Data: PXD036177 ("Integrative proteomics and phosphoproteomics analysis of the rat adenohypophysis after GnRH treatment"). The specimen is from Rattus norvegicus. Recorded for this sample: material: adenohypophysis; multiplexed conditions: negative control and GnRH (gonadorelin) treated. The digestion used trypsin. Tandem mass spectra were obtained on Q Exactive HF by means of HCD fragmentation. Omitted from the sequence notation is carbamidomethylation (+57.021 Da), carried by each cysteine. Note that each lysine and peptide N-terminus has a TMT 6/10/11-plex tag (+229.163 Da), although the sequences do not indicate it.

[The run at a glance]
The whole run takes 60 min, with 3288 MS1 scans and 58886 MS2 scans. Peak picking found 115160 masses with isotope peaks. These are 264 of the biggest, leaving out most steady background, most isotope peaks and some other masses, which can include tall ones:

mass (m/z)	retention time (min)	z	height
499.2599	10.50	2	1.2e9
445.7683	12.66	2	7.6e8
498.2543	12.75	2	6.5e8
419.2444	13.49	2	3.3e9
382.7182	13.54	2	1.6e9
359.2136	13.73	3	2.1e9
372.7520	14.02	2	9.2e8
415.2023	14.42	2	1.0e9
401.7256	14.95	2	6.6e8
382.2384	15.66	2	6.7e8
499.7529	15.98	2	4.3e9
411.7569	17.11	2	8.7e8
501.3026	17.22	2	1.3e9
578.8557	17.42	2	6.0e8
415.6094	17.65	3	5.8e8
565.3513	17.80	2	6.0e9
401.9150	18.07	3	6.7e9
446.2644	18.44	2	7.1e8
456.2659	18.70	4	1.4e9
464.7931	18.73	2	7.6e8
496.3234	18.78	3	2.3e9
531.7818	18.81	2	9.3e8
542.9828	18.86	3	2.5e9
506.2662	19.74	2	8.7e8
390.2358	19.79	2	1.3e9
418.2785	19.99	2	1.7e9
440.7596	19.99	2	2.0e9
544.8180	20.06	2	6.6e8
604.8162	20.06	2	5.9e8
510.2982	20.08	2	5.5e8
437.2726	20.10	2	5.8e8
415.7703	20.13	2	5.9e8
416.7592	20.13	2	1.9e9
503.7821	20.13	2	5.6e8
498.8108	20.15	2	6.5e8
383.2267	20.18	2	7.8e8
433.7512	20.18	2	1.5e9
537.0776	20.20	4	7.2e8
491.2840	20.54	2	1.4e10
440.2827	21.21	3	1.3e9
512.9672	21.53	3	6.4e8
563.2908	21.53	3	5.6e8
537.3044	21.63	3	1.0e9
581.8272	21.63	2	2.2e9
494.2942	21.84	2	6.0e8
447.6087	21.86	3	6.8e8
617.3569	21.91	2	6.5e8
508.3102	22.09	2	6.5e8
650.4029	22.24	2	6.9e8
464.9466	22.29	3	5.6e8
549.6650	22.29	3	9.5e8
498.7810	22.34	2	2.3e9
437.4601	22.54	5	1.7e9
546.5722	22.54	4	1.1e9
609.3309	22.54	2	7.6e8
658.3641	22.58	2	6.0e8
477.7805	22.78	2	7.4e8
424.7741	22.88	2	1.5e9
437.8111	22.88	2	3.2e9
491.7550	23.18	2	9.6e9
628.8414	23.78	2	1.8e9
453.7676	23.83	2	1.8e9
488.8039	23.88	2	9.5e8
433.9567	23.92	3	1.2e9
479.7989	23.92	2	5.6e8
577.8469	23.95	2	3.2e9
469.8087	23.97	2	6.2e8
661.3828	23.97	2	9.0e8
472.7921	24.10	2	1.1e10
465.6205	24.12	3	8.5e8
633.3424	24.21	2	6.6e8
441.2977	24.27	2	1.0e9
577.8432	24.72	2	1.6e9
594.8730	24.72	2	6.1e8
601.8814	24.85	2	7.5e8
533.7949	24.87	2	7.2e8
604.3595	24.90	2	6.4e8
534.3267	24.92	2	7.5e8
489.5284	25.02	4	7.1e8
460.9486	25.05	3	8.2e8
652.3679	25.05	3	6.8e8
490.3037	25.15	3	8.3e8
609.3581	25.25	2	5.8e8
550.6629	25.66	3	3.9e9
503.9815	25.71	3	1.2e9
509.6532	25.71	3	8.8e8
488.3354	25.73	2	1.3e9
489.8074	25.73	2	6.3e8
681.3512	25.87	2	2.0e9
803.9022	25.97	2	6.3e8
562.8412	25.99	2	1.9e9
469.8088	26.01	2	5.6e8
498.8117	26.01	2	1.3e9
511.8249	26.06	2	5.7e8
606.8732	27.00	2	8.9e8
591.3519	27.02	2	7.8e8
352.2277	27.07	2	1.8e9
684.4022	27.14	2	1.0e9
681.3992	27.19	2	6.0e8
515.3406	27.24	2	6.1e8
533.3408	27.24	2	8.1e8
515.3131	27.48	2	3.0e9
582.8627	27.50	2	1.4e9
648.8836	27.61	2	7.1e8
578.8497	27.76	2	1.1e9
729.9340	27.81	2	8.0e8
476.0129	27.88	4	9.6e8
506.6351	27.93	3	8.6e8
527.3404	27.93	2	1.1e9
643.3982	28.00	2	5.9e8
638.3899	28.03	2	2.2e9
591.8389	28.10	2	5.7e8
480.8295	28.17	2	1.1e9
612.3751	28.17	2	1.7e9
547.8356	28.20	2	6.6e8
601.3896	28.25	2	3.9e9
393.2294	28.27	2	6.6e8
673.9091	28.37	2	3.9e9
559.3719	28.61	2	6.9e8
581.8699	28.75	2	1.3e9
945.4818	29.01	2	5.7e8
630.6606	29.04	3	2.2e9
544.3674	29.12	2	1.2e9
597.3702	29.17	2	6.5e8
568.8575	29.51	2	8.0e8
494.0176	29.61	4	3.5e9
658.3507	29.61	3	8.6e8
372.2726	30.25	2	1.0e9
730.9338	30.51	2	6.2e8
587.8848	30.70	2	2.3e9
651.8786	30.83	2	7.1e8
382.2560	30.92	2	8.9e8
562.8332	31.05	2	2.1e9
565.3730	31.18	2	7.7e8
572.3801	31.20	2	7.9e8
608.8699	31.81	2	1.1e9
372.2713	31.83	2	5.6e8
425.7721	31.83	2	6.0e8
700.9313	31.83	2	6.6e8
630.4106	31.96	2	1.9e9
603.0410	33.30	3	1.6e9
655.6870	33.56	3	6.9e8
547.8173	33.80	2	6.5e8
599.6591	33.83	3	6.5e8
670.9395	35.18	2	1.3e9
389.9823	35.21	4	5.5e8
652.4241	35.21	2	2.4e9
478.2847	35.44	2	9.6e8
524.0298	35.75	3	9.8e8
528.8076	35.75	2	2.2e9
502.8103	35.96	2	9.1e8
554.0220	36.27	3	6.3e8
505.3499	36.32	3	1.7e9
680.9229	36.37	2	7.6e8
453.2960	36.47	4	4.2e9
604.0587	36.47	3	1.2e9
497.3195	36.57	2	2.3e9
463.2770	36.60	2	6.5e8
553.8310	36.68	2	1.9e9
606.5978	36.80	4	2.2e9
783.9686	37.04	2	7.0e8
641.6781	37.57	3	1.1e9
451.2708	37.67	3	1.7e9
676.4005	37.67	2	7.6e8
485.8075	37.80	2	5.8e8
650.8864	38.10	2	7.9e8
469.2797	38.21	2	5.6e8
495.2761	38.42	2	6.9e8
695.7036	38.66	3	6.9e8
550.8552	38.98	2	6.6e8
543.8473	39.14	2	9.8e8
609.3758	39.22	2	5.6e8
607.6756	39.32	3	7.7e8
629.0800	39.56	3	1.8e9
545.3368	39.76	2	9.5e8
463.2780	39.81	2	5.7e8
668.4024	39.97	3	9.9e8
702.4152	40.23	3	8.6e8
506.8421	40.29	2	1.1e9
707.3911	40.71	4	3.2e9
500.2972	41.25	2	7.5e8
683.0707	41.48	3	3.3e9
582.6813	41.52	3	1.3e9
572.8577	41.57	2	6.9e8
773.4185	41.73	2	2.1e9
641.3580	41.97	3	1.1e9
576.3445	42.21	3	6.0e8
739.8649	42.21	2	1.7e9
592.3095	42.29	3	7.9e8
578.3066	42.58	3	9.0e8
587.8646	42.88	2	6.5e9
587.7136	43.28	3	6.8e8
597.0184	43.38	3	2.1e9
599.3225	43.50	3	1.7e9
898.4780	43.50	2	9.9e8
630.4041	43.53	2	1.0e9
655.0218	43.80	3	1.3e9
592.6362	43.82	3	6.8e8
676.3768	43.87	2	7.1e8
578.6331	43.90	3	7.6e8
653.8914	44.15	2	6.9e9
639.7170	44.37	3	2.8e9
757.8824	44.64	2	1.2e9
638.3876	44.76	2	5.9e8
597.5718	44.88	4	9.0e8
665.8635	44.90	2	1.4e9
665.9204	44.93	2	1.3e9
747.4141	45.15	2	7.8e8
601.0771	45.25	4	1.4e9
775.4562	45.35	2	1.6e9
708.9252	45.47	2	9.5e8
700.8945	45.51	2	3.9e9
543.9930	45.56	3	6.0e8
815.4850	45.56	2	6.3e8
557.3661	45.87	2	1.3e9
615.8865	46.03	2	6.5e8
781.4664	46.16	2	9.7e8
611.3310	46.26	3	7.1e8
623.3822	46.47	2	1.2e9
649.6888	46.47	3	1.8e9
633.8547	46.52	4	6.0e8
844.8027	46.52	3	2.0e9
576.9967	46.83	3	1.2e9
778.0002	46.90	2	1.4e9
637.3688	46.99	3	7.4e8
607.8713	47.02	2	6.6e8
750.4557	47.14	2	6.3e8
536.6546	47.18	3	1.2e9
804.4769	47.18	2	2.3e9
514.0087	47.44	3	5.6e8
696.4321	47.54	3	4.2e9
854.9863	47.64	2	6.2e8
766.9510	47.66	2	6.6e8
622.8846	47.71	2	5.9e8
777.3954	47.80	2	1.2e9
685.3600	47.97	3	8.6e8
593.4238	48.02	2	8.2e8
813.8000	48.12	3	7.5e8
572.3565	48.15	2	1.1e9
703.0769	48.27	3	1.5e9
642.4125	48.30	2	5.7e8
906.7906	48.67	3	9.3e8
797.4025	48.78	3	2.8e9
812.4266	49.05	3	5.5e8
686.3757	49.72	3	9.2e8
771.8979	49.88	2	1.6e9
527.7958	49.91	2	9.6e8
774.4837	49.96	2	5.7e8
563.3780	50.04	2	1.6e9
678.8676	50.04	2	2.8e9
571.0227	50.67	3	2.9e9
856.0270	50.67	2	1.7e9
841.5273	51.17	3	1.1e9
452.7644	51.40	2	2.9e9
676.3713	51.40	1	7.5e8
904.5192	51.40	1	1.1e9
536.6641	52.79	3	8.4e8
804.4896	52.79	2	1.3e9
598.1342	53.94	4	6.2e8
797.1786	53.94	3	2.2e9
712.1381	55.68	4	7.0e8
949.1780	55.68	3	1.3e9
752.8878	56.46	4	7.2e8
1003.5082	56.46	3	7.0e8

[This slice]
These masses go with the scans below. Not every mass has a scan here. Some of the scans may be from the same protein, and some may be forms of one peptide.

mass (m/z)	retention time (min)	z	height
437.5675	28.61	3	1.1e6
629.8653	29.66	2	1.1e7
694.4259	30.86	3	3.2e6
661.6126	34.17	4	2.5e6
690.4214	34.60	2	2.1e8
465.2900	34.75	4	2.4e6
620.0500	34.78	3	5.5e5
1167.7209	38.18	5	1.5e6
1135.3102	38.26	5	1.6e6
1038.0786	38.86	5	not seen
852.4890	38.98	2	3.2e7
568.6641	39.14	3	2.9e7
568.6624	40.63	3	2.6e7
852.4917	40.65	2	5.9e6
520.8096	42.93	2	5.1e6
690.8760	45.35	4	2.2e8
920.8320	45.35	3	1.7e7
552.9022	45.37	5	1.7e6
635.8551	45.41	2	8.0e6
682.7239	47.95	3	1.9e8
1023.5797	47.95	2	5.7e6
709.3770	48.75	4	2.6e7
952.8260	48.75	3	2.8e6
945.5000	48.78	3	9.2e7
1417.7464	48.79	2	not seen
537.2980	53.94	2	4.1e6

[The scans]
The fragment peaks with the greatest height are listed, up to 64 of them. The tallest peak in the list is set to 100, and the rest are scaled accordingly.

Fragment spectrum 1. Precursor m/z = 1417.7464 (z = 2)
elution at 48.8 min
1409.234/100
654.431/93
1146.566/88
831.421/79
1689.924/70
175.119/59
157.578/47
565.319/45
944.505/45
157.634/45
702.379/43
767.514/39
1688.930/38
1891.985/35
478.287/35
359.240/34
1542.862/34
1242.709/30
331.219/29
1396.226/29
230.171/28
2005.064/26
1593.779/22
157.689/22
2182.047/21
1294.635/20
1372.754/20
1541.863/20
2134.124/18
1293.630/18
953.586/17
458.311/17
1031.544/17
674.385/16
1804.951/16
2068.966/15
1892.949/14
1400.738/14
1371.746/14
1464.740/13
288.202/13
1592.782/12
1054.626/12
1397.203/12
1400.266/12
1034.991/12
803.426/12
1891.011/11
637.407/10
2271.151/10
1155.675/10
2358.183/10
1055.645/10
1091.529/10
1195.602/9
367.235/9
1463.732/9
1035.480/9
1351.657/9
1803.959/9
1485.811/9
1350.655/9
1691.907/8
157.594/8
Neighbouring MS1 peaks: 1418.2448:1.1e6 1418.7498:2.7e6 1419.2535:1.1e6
Ranked matches:
1. TFSHELSDFGLESTTGEIPVVAIR - confident, 99%
Interpreted peaks: y1 at 175.119, tag ion at 230.171, y2 at 288.202, b1 at 331.219, y3 at 359.240, internal PVVA at 367.235, y4 at 458.311, b2 at 478.287, b3 at 565.319, y6-17 at 637.407, y6 at 654.431, a4 at 674.385, b4 at 702.379, y7 at 767.514, a5 at 803.426, b5 at 831.421, b6 at 944.505, y9 at 953.586, b7 at 1031.544, y10 at 1054.626, b8 at 1146.566, y11 at 1155.675, y12 at 1242.709, b9 at 1293.630, b9 M+1 at 1294.635, b10 at 1350.655, b10 M+1 at 1351.657, y13 at 1371.746, y13 M+1 at 1372.754, p-17^2 at 1409.234, b11 at 1463.732, b11 M+1 at 1464.740, y15 at 1541.863, y15 M+1 at 1542.862, b12 at 1592.782, b12 M+1 at 1593.779, y16 at 1688.930, y16 M+1 at 1689.924, y17 at 1803.959, y17 M+1 at 1804.951

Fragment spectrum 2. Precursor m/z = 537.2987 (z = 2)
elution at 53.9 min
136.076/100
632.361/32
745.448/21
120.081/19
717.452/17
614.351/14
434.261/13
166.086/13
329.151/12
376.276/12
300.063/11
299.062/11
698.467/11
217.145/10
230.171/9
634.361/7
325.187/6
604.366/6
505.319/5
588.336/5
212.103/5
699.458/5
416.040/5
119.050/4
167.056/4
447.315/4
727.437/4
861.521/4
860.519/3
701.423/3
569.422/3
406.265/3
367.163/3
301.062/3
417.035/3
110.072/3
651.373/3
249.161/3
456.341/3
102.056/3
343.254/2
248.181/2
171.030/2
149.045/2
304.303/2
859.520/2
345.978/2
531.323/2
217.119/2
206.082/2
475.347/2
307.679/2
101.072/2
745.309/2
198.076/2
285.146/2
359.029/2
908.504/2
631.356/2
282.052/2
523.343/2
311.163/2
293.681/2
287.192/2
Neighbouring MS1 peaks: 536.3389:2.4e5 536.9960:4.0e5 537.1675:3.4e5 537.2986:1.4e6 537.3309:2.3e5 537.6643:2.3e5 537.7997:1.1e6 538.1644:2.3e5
Ranked matches:
1. GFPTIYF - confident, 98%
Interpreted peaks: imm(F) at 120.081, imm(Y) at 136.076, y1 at 166.086, tag ion at 230.171, b1 at 287.192, y2 at 329.151, a2 at 406.265, b2 at 434.261, a4 at 604.366, b4-18 at 614.351, b4 at 632.361, a5 at 717.452, b5-18 at 727.437, b5 at 745.448, b6 at 908.504

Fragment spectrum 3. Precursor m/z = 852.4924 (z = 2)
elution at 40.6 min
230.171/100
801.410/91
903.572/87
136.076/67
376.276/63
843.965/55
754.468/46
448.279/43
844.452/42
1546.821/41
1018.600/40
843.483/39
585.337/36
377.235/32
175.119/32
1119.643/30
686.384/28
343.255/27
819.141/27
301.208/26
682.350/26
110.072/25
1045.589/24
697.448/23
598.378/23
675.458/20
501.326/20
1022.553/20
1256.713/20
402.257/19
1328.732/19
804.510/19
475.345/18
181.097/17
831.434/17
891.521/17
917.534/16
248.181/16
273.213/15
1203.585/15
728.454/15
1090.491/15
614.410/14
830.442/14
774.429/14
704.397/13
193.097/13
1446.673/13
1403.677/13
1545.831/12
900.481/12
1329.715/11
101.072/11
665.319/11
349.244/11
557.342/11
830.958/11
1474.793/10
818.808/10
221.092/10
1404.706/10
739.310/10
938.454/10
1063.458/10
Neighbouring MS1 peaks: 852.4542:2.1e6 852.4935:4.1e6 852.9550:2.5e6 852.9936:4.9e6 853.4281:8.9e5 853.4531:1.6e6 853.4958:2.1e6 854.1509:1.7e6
Ranked matches:
1. FAHTN(deam)VESLVK - confident, 99%
Interpreted peaks: imm(H) at 110.072, tag ion at 230.171, a1 at 349.244, y1 at 376.276, b1 at 377.235, b2 at 448.279, y2 at 475.345, a3 at 557.342, b3 at 585.337, y4 at 675.458, b4 at 686.384, b5 at 801.410, y5 at 804.510, p-18^2 at 843.483, b6 at 900.481, y6 at 903.572, y7 at 1018.600, y8 at 1119.643, y9 at 1256.713

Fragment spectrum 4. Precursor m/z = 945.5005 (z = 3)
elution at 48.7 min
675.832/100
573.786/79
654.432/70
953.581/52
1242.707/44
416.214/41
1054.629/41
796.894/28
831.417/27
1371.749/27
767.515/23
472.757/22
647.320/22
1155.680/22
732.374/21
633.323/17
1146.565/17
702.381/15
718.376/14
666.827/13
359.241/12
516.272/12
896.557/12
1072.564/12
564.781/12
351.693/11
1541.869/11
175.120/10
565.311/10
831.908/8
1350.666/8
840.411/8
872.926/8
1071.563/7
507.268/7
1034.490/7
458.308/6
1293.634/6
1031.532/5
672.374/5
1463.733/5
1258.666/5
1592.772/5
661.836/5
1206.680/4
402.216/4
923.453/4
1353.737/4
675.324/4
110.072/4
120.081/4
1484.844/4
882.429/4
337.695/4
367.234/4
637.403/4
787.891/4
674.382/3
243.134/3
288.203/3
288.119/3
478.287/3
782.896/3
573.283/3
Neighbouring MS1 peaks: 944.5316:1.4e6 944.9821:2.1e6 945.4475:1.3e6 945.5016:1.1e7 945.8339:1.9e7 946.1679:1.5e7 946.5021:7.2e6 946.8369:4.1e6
The same neutral mass as scan 1, in a different charge state and at about the same time. The peaks in common include that scan's y6, y7, y9, y10, y11, y12, y13 and y15.
Ranked matches:
1. TFSHELSDFGLESTTGEIPVVAIR - confident, 99%
Interpreted peaks: imm(H) at 110.072, imm(F) at 120.081, y1 at 175.120, internal EL at 243.134, internal TGE at 288.119, y2 at 288.203, b4^2 at 351.693, y3 at 359.241, internal PVVA at 367.234, b5^2 at 416.214, y4 at 458.308, b6^2 at 472.757, b2 at 478.287, b7-18^2 at 507.268, b7^2 at 516.272, b8-18^2 at 564.781, b8^2 at 573.786, y6-17 at 637.403, b9^2 at 647.320, y6 at 654.432, b10-18^2 at 666.827, a4 at 674.382, b10^2 at 675.832, b4 at 702.381, b11^2 at 732.374, y7 at 767.515, b12-18^2 at 787.891, b12^2 at 796.894, b5 at 831.417, b13^2 at 840.411, y8 at 896.557, y9 at 953.581, b7 at 1031.532, b17^2 at 1034.490, y10 at 1054.629, b8 at 1146.565, y11 at 1155.680, y12 at 1242.707, b9 at 1293.634, b10 at 1350.666, y13-18 at 1353.737, y13 at 1371.749, b11 at 1463.733, y14 at 1484.844, y15 at 1541.869, b12 at 1592.772

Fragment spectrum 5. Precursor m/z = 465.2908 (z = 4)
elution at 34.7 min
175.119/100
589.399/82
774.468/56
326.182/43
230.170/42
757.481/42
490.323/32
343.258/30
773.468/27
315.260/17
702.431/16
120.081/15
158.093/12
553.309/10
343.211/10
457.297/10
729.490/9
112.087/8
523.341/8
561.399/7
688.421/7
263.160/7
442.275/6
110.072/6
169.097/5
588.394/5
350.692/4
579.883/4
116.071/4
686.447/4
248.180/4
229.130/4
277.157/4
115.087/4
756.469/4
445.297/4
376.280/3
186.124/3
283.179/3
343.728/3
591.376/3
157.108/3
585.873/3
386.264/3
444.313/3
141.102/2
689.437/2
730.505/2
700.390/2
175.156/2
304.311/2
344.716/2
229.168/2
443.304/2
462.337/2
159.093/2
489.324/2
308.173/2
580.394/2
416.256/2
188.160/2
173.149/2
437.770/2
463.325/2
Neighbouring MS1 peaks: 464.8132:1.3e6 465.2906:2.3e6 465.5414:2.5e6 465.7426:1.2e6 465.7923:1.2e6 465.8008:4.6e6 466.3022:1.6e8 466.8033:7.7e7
Ranked matches:
1. WHFIKPTNK - confident, 99%
Interpreted peaks: imm(H) at 110.072, imm(F) at 120.081, imm(W) at 159.093, tag ion at 230.170, b2^2 at 277.157, y4^2 at 344.716, b3^2 at 350.692, y1 at 376.280, b1 at 416.256, y2 at 490.323, y5^2 at 523.341, b2 at 553.309, y6^2 at 579.883, b5^2 at 585.873, y3 at 591.376, y4 at 688.421, b3 at 700.390

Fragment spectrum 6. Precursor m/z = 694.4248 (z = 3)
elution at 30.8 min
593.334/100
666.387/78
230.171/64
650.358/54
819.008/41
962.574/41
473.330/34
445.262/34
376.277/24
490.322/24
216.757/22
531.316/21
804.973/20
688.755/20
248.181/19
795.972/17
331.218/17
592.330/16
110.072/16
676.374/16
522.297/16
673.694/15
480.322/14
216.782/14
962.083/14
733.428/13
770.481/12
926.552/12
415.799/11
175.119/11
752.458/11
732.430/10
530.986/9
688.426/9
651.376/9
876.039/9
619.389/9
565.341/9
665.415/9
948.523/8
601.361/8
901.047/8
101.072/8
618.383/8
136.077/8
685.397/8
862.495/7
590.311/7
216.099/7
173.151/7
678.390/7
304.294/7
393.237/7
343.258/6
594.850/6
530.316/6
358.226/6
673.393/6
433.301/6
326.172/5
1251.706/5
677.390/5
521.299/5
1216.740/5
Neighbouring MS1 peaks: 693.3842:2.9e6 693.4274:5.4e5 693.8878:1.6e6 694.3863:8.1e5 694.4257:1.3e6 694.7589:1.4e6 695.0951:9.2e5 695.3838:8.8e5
Ranked matches:
1. TNPPIIQEEKPK - confident, 99%
Interpreted peaks: imm(Q) at 101.072, tag ion at 230.171, b1 at 331.218, y1 at 376.277, y3^2 at 415.799, b2 at 445.262, y2 at 473.330, y4^2 at 480.322, y7^2 at 665.415, p-18^3 at 688.426, p-17^3 at 688.755, b5 at 752.458, y9^2 at 770.481, b10-18^2 at 795.972, b10^2 at 804.973, y10^2 at 819.008, y11^2 at 876.039, y6 at 1216.740

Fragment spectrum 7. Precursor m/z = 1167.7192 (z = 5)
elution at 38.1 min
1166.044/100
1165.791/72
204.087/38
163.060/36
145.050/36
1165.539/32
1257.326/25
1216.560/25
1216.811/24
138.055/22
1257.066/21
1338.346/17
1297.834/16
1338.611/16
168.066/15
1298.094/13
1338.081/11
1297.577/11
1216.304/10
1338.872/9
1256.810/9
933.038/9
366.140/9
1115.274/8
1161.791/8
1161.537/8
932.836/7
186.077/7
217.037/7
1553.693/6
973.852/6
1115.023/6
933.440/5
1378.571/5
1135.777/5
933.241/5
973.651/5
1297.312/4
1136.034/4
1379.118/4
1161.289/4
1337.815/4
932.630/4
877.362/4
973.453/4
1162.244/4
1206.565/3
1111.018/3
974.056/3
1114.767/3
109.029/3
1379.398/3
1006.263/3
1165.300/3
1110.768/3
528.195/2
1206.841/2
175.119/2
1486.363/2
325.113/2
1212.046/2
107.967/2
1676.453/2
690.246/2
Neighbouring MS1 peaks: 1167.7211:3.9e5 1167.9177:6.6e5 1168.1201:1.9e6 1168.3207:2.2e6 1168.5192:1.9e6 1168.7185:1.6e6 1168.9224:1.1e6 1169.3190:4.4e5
Ranked matches: no peptide assigned

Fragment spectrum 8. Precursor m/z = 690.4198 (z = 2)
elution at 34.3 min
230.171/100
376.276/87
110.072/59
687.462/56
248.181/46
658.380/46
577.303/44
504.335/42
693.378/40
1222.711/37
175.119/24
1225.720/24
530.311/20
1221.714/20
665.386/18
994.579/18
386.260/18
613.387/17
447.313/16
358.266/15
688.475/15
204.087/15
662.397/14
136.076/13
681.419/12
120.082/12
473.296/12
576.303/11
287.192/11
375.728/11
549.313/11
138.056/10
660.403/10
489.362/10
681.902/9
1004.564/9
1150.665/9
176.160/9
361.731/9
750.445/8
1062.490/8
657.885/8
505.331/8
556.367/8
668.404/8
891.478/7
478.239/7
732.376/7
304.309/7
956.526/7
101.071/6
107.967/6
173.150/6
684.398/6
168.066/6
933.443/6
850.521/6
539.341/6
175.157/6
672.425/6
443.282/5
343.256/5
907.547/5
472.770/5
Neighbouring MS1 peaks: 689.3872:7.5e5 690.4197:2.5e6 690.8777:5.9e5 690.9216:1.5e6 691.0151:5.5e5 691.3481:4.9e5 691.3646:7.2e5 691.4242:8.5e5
Ranked matches:
1. GVSGYPTLK - confident, 99%
Interpreted peaks: imm(Y) at 136.076, tag ion at 230.171, b1 at 287.192, a2 at 358.266, y1 at 376.276, b2 at 386.260, b3 at 473.296, y2 at 489.362, b4 at 530.311, a5 at 665.386, p-18^2 at 681.419, p-17^2 at 681.902, y4 at 687.462, b5 at 693.378, y5 at 850.521, b7 at 891.478, y6 at 907.547, y7 at 994.579, b8 at 1004.564

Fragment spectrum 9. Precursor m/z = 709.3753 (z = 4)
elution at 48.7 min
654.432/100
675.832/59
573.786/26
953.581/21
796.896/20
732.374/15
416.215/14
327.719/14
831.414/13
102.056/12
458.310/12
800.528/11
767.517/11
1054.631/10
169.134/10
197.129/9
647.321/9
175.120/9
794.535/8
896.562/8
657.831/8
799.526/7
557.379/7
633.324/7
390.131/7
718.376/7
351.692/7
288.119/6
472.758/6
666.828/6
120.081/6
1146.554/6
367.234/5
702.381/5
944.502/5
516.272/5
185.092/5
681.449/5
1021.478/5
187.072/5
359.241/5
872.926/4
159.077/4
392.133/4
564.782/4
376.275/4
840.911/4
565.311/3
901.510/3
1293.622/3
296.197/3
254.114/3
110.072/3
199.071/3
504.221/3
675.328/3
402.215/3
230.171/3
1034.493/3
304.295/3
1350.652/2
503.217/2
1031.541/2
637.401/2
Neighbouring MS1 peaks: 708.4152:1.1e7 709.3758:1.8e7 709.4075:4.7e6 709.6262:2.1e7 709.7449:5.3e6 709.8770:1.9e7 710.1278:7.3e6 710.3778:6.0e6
The same neutral mass as scan 1, in a different charge state and at about the same time. Shared peaks include that scan's b10, y1, y3, y4, y6, y7, y9 and y10.
Ranked matches:
1. TFSHELSDFGLESTTGEIPVVAIR - confident, 99%
Interpreted peaks: imm(E) at 102.056, imm(H) at 110.072, imm(F) at 120.081, internal TG at 159.077, internal PV-28 at 169.134, y1 at 175.120, internal GE at 187.072, internal PV at 197.129, tag ion at 230.171, internal TGE at 288.119, internal PVV at 296.197, y6^2 at 327.719, b4^2 at 351.692, y3 at 359.241, internal PVVA at 367.234, b5^2 at 416.215, y4 at 458.310, b6^2 at 472.758, b7^2 at 516.272, y5 at 557.379, b8-18^2 at 564.782, b8^2 at 573.786, y6-17 at 637.401, b9^2 at 647.321, y6 at 654.432, b10-18^2 at 666.828, b10^2 at 675.832, b4 at 702.381, b11^2 at 732.374, y7 at 767.517, b12^2 at 796.896, b5 at 831.414, y8 at 896.562, b6 at 944.502, y9 at 953.581, b7 at 1031.541, b17^2 at 1034.493, y10 at 1054.631, b8 at 1146.554, b9 at 1293.622, b10 at 1350.652

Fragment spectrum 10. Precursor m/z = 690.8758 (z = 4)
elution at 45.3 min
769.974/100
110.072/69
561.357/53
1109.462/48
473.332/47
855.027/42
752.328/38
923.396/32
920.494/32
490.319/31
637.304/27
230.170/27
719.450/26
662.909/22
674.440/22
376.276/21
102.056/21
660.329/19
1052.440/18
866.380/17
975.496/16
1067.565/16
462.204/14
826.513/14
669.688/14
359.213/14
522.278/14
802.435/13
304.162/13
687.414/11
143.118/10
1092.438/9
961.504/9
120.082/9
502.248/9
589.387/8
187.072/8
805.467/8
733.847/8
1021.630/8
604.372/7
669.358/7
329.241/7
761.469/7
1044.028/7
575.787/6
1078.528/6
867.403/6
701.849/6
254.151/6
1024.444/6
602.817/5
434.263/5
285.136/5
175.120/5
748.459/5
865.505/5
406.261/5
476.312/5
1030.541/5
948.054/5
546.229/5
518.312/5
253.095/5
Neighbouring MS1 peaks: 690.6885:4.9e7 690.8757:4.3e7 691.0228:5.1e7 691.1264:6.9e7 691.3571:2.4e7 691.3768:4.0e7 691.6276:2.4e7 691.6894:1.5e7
Ranked matches:
1. EYDDNGEGITIFRPLHLANK - confident, 99%
Interpreted peaks: imm(E) at 102.056, imm(H) at 110.072, imm(F) at 120.082, internal GE at 187.072, tag ion at 230.170, b1 at 359.213, y1 at 376.276, y2 at 490.319, internal TIFR at 518.312, b2 at 522.278, y3 at 561.357, b3 at 637.304, y9^2 at 662.909, y4 at 674.440, y10^2 at 719.450, b4 at 752.328, y11^2 at 769.974, y12^2 at 826.513, y13^2 at 855.027, b5 at 866.380, b6 at 923.396, y15^2 at 948.054, b15^2 at 975.496, y7 at 1021.630, a7 at 1024.444, b16^2 at 1044.028, b7 at 1052.440, b8-17 at 1092.438, b8 at 1109.462
Probably mixed in: VFITDDFHDM(ox)MPK (3+, m/z 690.69): y2 at 473.332, y3 at 604.372, b5 at 805.467, b6 at 920.494, b7 at 1067.565

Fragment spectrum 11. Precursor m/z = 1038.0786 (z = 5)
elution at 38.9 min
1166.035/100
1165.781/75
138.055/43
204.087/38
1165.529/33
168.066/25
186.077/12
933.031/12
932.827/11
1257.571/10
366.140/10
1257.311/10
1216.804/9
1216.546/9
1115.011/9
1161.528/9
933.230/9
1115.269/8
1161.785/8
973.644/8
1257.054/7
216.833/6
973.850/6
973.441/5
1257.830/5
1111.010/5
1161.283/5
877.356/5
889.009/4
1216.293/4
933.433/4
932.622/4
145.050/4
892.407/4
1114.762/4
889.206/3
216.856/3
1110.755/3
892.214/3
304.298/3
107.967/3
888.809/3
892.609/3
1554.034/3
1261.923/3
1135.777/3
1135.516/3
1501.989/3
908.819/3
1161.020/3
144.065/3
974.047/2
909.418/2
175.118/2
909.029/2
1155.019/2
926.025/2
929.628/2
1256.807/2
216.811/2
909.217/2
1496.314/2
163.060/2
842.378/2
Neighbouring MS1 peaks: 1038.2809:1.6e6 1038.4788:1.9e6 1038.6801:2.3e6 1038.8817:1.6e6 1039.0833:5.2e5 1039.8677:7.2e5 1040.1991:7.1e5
Ranked matches: no peptide assigned

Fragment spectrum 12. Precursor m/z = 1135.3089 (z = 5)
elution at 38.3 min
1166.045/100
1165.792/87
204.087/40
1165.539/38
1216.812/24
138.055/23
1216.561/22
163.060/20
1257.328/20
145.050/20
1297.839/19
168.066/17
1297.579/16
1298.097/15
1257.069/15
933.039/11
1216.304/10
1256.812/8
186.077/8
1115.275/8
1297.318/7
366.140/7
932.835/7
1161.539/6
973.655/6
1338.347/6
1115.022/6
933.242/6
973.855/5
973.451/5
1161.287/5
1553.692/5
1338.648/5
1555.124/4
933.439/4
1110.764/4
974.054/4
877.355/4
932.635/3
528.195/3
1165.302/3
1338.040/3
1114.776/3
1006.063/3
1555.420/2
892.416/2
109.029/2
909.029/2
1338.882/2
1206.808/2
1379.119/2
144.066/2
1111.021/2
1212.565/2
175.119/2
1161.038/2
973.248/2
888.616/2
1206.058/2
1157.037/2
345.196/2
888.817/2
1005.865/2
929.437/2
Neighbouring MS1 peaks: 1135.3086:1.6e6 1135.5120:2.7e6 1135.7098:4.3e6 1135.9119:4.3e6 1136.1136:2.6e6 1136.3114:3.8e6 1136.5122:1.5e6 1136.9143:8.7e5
Ranked matches: unidentified

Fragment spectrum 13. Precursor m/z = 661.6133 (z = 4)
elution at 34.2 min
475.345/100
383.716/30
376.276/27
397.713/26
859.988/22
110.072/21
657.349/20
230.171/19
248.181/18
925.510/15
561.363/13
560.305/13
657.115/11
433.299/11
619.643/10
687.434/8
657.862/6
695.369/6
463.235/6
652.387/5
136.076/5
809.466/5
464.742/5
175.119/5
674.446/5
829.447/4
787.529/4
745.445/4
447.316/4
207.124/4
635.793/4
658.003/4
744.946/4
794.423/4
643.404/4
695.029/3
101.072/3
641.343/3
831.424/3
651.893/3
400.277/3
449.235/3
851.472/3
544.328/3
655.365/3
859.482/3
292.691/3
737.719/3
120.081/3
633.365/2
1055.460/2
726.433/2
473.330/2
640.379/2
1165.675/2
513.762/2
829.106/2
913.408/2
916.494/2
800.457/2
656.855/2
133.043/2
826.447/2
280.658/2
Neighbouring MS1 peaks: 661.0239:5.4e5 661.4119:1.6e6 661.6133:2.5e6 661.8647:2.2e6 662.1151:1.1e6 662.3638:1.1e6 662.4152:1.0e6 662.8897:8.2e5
Ranked matches:
1. GLCPHMTEDNKDLIQGK - confident, 99%
Interpreted peaks: imm(Q) at 101.072, imm(H) at 110.072, imm(C(cam)) at 133.043, tag ion at 230.171, y1 at 376.276, b5^2 at 397.713, b2 at 400.277, y2 at 433.299, b6^2 at 463.235, b7^2 at 513.762, y3-17 at 544.328, b3 at 560.305, y3 at 561.363, b12^3 at 619.643, b9^2 at 635.793, p-18^4 at 657.115, y4 at 674.446, y8^2 at 687.434, b14^3 at 695.029, b14^3 M+1 at 695.369, b15^3 at 737.719, y9^2 at 744.946, y9^2 M+1 at 745.445, y5 at 787.529, b5 at 794.423, y10-18^2 at 800.457, y10^2 at 809.466, y11-17^2 at 851.472, y11^2 at 859.988, y12-18^2 at 916.494, y12^2 at 925.510

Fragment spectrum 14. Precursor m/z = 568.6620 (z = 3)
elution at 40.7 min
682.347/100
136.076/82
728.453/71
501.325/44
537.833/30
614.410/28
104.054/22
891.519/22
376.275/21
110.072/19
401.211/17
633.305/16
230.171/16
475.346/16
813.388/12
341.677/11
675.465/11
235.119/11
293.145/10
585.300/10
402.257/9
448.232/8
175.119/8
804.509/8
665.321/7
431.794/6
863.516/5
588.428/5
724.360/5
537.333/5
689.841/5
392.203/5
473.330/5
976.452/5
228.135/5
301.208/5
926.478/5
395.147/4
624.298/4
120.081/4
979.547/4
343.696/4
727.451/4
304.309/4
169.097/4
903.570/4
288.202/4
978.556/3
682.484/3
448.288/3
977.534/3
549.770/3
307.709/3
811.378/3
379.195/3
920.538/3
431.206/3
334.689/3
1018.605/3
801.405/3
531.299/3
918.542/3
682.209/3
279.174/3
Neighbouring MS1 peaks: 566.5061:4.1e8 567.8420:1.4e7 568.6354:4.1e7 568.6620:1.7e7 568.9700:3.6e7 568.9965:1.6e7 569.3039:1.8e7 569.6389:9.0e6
Same neutral mass as scan 3, in a different charge state and at about the same time. The peaks in common include that scan's b5, y1, y2, y4, y5, y6 and y7.
Ranked matches:
1. FAHTN(deam)VESLVK - confident, 98%
Interpreted peaks: imm(H) at 110.072, imm(F) at 120.081, tag ion at 230.171, b4-18^2 at 334.689, b4^2 at 343.696, y1 at 376.275, b5-18^2 at 392.203, b5^2 at 401.211, y2 at 475.346, b8-18^2 at 549.770, y3 at 588.428, y4 at 675.465, b5 at 801.405, y5 at 804.509, y6 at 903.570, y7 at 1018.605

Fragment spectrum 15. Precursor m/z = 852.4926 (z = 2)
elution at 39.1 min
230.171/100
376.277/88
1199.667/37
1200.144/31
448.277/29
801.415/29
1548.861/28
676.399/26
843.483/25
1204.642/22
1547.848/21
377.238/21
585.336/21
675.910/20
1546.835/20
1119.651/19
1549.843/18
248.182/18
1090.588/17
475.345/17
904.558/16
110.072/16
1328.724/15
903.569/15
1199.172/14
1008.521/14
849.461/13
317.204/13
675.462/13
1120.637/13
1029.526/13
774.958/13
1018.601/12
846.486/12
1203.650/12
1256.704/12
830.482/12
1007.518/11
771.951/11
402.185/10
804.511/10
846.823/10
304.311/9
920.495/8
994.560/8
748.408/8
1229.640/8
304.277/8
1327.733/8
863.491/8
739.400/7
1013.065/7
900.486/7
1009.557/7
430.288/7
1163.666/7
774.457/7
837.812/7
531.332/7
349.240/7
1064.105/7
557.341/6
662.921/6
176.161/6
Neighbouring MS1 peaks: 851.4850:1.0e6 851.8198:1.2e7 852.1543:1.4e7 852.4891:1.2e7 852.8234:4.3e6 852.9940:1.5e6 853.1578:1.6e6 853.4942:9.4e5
The same precursor as scan 3, but 2 min earlier. Shared peaks include that scan's y1, y2, y4, y5, y6, y7, y8 and y9.
Ranked matches:
1. FAHTN(deam)VESLVK - confident, 99%
Interpreted peaks: imm(H) at 110.072, tag ion at 230.171, a1 at 349.240, y1 at 376.277, b1 at 377.238, b2 at 448.277, y2 at 475.345, a3 at 557.341, b3 at 585.336, y4 at 675.462, b5 at 801.415, y5 at 804.511, p-18^2 at 843.483, b6 at 900.486, y6 at 903.569, y7 at 1018.601, b7 at 1029.526, y8 at 1119.651, b9 at 1229.640, y9 at 1256.704, y10 at 1327.733, b10 at 1328.724

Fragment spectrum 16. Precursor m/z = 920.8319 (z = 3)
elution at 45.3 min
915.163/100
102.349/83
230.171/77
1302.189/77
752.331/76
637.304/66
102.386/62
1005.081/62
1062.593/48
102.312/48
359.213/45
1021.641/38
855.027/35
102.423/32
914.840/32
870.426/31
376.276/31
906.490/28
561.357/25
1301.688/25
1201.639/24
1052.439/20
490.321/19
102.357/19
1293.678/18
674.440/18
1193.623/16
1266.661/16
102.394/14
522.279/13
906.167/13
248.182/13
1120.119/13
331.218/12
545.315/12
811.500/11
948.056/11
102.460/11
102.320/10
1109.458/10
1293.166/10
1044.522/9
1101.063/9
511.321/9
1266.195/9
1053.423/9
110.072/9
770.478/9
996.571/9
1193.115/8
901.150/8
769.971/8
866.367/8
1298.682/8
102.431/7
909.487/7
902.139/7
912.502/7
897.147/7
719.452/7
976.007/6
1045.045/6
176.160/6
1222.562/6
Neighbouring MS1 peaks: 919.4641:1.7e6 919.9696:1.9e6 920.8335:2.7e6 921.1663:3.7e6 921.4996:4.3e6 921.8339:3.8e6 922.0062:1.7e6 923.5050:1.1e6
Same neutral mass as scan 10, at another charge and at about the same time. The peaks in common include that scan's y2, y3, y4, y7, y10^2, y11^2, y13^2 and y15^2.
Ranked matches:
1. EYDDNGEGITIFRPLHLANK - confident, 99%
Interpreted peaks: imm(H) at 110.072, tag ion at 230.171, a1 at 331.218, b1 at 359.213, y1 at 376.276, y2 at 490.321, y7^2 at 511.321, b2 at 522.279, y3 at 561.357, b3 at 637.304, y4 at 674.440, y10^2 at 719.452, b4 at 752.331, y11^2 at 769.971, y11^2 M+1 at 770.478, y5 at 811.500, y13^2 at 855.027, b5 at 866.367, b13^2 at 870.426, p-17^3 at 915.163, y15^2 at 948.056, y16-17^2 at 996.571, y16^2 at 1005.081, y7 at 1021.641, b7 at 1052.439, y17^2 at 1062.593, b8 at 1109.458, y18^2 at 1120.119, b19^2 at 1193.115, b19^2 M+1 at 1193.623, y19^2 at 1201.639

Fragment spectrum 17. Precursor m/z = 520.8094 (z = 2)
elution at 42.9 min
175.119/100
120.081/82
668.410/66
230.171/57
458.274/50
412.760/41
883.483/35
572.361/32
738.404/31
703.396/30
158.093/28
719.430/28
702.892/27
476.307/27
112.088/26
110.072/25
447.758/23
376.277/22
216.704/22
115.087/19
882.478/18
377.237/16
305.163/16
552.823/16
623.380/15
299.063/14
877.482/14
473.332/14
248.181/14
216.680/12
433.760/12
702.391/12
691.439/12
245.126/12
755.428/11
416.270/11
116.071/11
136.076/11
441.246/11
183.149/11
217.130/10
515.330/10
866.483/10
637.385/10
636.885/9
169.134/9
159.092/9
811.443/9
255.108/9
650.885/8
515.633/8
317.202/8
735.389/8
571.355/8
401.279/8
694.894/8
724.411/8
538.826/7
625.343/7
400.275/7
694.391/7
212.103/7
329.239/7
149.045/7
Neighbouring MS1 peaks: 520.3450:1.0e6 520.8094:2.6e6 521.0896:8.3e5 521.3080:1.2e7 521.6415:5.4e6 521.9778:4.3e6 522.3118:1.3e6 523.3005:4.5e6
Ranked matches:
1. SVVGFFR - confident, 98%
Interpreted peaks: imm(R-17) at 112.088, imm(F) at 120.081, y1-17 at 158.093, y1 at 175.119, tag ion at 230.171, y2-17 at 305.163, b1 at 317.202, b2 at 416.270, b3 at 515.330, b4 at 572.361, y5 at 625.343, b5 at 719.430, y6 at 724.411, b6 at 866.483

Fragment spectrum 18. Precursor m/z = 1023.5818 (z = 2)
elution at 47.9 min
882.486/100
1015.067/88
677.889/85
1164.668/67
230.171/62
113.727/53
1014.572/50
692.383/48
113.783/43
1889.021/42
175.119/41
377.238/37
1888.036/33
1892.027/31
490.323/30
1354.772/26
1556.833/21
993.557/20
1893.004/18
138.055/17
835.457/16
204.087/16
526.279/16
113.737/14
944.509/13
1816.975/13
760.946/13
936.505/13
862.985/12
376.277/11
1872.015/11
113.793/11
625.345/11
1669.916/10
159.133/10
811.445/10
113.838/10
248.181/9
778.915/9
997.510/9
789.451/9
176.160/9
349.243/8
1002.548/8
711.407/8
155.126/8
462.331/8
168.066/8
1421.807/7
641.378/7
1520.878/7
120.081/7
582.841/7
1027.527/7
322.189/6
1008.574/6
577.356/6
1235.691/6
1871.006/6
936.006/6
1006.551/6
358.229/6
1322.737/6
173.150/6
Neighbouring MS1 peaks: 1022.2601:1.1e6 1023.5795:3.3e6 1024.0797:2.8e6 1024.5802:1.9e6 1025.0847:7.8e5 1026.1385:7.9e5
Relative to scan 17, this peptide measures about 1005.54 Da heavier. Shared peaks include scan 17's y1 and y5. Shifted by that mass: scan 17's b1 to 1322.737 (b8 here), b2 to 1421.807 (b9 here), b3 to 1520.878 (b10 here), b6 to 1872.015 (b13 here).
Ranked matches:
1. FISDKDASVVGFFR - confident, 99%
Interpreted peaks: imm(F) at 120.081, y1 at 175.119, tag ion at 230.171, y2 at 322.189, a1 at 349.243, b1 at 377.238, a2 at 462.331, b2 at 490.323, y4 at 526.279, b3 at 577.356, y5 at 625.345, y10^2 at 677.889, b4 at 692.383, b9^2 at 711.407, b10^2 at 760.946, y12^2 at 778.915, b11^2 at 789.451, y7 at 811.445, y13^2 at 835.457, b12^2 at 862.985, y8 at 882.486, y9 at 997.510, p-18^2 at 1014.572, p-17^2 at 1015.067, b6 at 1164.668, b7 at 1235.691, b8 at 1322.737, y10 at 1354.772, b9 at 1421.807, b10 at 1520.878, y12 at 1556.833, y13 at 1669.916, b13 at 1872.015

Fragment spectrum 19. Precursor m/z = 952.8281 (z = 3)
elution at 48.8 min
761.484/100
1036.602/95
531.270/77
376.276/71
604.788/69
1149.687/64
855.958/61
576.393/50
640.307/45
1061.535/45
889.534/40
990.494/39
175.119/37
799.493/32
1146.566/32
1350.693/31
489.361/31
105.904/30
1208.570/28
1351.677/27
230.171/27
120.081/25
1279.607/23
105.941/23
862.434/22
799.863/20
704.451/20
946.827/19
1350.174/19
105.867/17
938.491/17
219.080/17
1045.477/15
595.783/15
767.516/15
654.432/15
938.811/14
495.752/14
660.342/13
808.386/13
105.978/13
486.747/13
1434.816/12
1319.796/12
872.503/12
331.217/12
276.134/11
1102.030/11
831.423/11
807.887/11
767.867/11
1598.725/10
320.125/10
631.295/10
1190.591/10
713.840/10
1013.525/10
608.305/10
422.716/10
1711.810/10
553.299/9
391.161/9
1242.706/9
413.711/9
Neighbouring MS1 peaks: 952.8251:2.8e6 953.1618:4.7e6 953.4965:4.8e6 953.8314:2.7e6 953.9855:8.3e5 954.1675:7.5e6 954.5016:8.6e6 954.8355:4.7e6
Ranked matches:
1. TFSHELSDFGLESTTGEIPVVAIR with a sodium ion in place of a proton (+21.982 Da) (unlocalised) - possible, 40%
Interpreted peaks: imm(F) at 120.081, y1 at 175.119, tag ion at 230.171, internal DFG at 320.125, b1 at 331.217, y6 at 654.432, y7 at 767.516, b12^2 at 807.887, b12^2 M+1 at 808.386, b5 at 831.423, y16^2 at 855.958, p-18^3 at 946.827, y19^2 at 1013.525, b17^2 at 1045.477, b18^2 at 1102.030, b8 at 1146.566, y12 at 1242.706

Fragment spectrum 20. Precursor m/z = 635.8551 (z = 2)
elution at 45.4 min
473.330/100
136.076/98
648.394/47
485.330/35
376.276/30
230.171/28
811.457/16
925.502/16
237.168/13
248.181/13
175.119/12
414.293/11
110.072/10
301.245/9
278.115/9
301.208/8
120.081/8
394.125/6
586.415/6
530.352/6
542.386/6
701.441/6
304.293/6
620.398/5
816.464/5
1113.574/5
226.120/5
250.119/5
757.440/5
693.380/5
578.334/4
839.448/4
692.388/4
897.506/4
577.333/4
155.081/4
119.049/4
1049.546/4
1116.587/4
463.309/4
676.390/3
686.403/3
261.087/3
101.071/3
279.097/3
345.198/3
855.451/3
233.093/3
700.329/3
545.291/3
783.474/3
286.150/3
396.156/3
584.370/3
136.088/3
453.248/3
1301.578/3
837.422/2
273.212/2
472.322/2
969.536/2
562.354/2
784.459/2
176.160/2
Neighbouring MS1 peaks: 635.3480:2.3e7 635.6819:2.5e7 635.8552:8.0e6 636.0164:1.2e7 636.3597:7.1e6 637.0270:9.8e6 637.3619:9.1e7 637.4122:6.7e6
Ranked matches:
1. DFISYLQR - unlikely, 35%
Interpreted peaks: imm(Q) at 101.071, imm(F) at 120.081, imm(Y) at 136.076, y1 at 175.119, tag ion at 230.171, y2-17 at 286.150, b1 at 345.198, b4 at 692.388, b5-18 at 837.422, b5 at 855.451

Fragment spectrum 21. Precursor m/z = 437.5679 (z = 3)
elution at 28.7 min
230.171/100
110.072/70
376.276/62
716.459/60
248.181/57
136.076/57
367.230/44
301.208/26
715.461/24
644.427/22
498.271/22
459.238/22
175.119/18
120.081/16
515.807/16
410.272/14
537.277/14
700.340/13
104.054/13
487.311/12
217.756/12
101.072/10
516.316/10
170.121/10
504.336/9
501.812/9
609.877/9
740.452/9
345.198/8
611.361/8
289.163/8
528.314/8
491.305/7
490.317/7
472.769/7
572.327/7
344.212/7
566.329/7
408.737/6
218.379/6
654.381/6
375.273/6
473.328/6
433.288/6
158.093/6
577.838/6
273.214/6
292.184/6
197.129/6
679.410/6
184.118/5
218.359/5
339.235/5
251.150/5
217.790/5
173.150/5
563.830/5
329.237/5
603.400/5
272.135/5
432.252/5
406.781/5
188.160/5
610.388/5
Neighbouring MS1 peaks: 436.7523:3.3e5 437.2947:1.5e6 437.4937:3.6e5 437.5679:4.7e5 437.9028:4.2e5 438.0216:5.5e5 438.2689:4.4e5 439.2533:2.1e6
Ranked matches:
1. HMIYTFGGR - confident, 99%
Interpreted peaks: imm(M) at 104.054, imm(H) at 110.072, imm(F) at 120.081, imm(Y) at 136.076, y1-17 at 158.093, y1 at 175.119, b1^2 at 184.118, tag ion at 230.171, y3-17 at 272.135, y3 at 289.163, a1 at 339.235, b1 at 367.230, b2 at 498.271, y5 at 537.277, b3 at 611.361, y6 at 700.340

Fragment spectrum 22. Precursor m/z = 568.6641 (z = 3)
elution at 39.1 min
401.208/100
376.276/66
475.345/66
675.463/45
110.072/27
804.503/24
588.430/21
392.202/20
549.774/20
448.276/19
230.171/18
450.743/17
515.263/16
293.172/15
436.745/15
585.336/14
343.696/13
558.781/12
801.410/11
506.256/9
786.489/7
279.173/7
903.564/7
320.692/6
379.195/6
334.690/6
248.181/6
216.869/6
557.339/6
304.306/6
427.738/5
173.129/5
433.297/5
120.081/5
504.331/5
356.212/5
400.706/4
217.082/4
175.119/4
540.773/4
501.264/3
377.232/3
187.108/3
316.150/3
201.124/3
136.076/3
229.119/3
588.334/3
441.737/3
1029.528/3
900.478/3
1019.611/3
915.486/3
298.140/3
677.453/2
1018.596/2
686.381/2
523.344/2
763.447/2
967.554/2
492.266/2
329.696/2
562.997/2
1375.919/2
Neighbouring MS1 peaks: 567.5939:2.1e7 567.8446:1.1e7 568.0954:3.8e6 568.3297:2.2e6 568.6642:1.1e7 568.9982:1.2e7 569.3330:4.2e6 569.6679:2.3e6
The same neutral mass as scan 15, in a different charge state and at about the same time. The peaks in common include that scan's b6, b7, y1, y2, y4, y5, y6 and y7.
Ranked matches:
1. FAHTN(deam)VESLVK - confident, 99%
Interpreted peaks: imm(H) at 110.072, imm(F) at 120.081, internal SL-28 at 173.129, internal SL at 201.124, internal TN(deam) at 217.082, internal VE at 229.119, tag ion at 230.171, b3^2 at 293.172, internal TN(deam)V-18 at 298.140, internal TN(deam)V at 316.150, b4-18^2 at 334.690, b4^2 at 343.696, y1 at 376.276, b5-18^2 at 392.202, b5^2 at 401.208, b6-18^2 at 441.737, b2 at 448.276, b6^2 at 450.743, y2 at 475.345, b7-18^2 at 506.256, b7^2 at 515.263, b8-18^2 at 549.774, a3 at 557.339, b8^2 at 558.781, b3 at 585.336, y3 at 588.430, y4 at 675.463, b4 at 686.381, y5-18 at 786.489, b5 at 801.410, y5 at 804.503, b6 at 900.478, y6 at 903.564, y7 at 1018.596, b7 at 1029.528

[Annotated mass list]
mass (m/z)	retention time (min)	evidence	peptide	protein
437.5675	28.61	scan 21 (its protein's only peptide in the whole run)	HMIYTFGGR	Mkln1 (rests on one peptide)
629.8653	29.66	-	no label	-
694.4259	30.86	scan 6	TNPPIIQEEKPK	Pdia3
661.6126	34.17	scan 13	GLCPHMTEDNKDLIQGK	Pdia3
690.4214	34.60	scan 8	GVSGYPTLK	Pdia3
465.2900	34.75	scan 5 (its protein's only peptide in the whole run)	WHFIKPTNK	Rell1 (rests on one peptide)
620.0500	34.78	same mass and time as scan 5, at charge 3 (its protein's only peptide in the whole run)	WHFIKPTNK	Rell1 (rests on one peptide)
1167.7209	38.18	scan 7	no label	-
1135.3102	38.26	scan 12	no label	-
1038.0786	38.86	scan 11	no label	-
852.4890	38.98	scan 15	FAHTN(deam)VESLVK	Pdia3
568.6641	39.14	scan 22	FAHTN(deam)VESLVK	Pdia3
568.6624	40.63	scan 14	FAHTN(deam)VESLVK	Pdia3
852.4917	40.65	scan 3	FAHTN(deam)VESLVK	Pdia3
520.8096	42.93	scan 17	SVVGFFR	Pdia3
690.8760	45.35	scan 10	EYDDNGEGITIFRPLHLANK	Pdia3
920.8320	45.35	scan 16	EYDDNGEGITIFRPLHLANK	Pdia3
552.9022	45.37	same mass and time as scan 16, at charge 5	EYDDNGEGITIFRPLHLANK	Pdia3
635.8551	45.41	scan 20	DFISYLQR (only a guess)	Pdia3, if the peptide is right
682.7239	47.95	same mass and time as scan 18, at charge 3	FISDKDASVVGFFR	Pdia3
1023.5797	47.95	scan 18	FISDKDASVVGFFR	Pdia3
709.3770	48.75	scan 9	TFSHELSDFGLESTTGEIPVVAIR	Pdia3
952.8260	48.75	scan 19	TFSHELSDFGLESTTGEIPVVAIR, carrying a sodium ion in place of a proton (+21.982 Da) at an undetermined site (only a guess)	Pdia3, if the peptide is right
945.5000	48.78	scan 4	TFSHELSDFGLESTTGEIPVVAIR	Pdia3
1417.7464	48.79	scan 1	TFSHELSDFGLESTTGEIPVVAIR	Pdia3
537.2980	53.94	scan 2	GFPTIYF	Pdia3 (or a close relative)

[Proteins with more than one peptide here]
- Scans 1, 2, 3, 4, 6, 8, 9, 10, 13, 14, 15, 16, 17, 18 and 22: 9 peptides of Protein disulfide-isomerase A3 (Pdia3, P11598). These scans cover residues 96-104, 148-161, 184-214, 242-258, 306-329, 449-455 and 485-496 of its 505 residues. 1 of the peptides could also come from a close relative. Scans 19 and 20 may belong here too.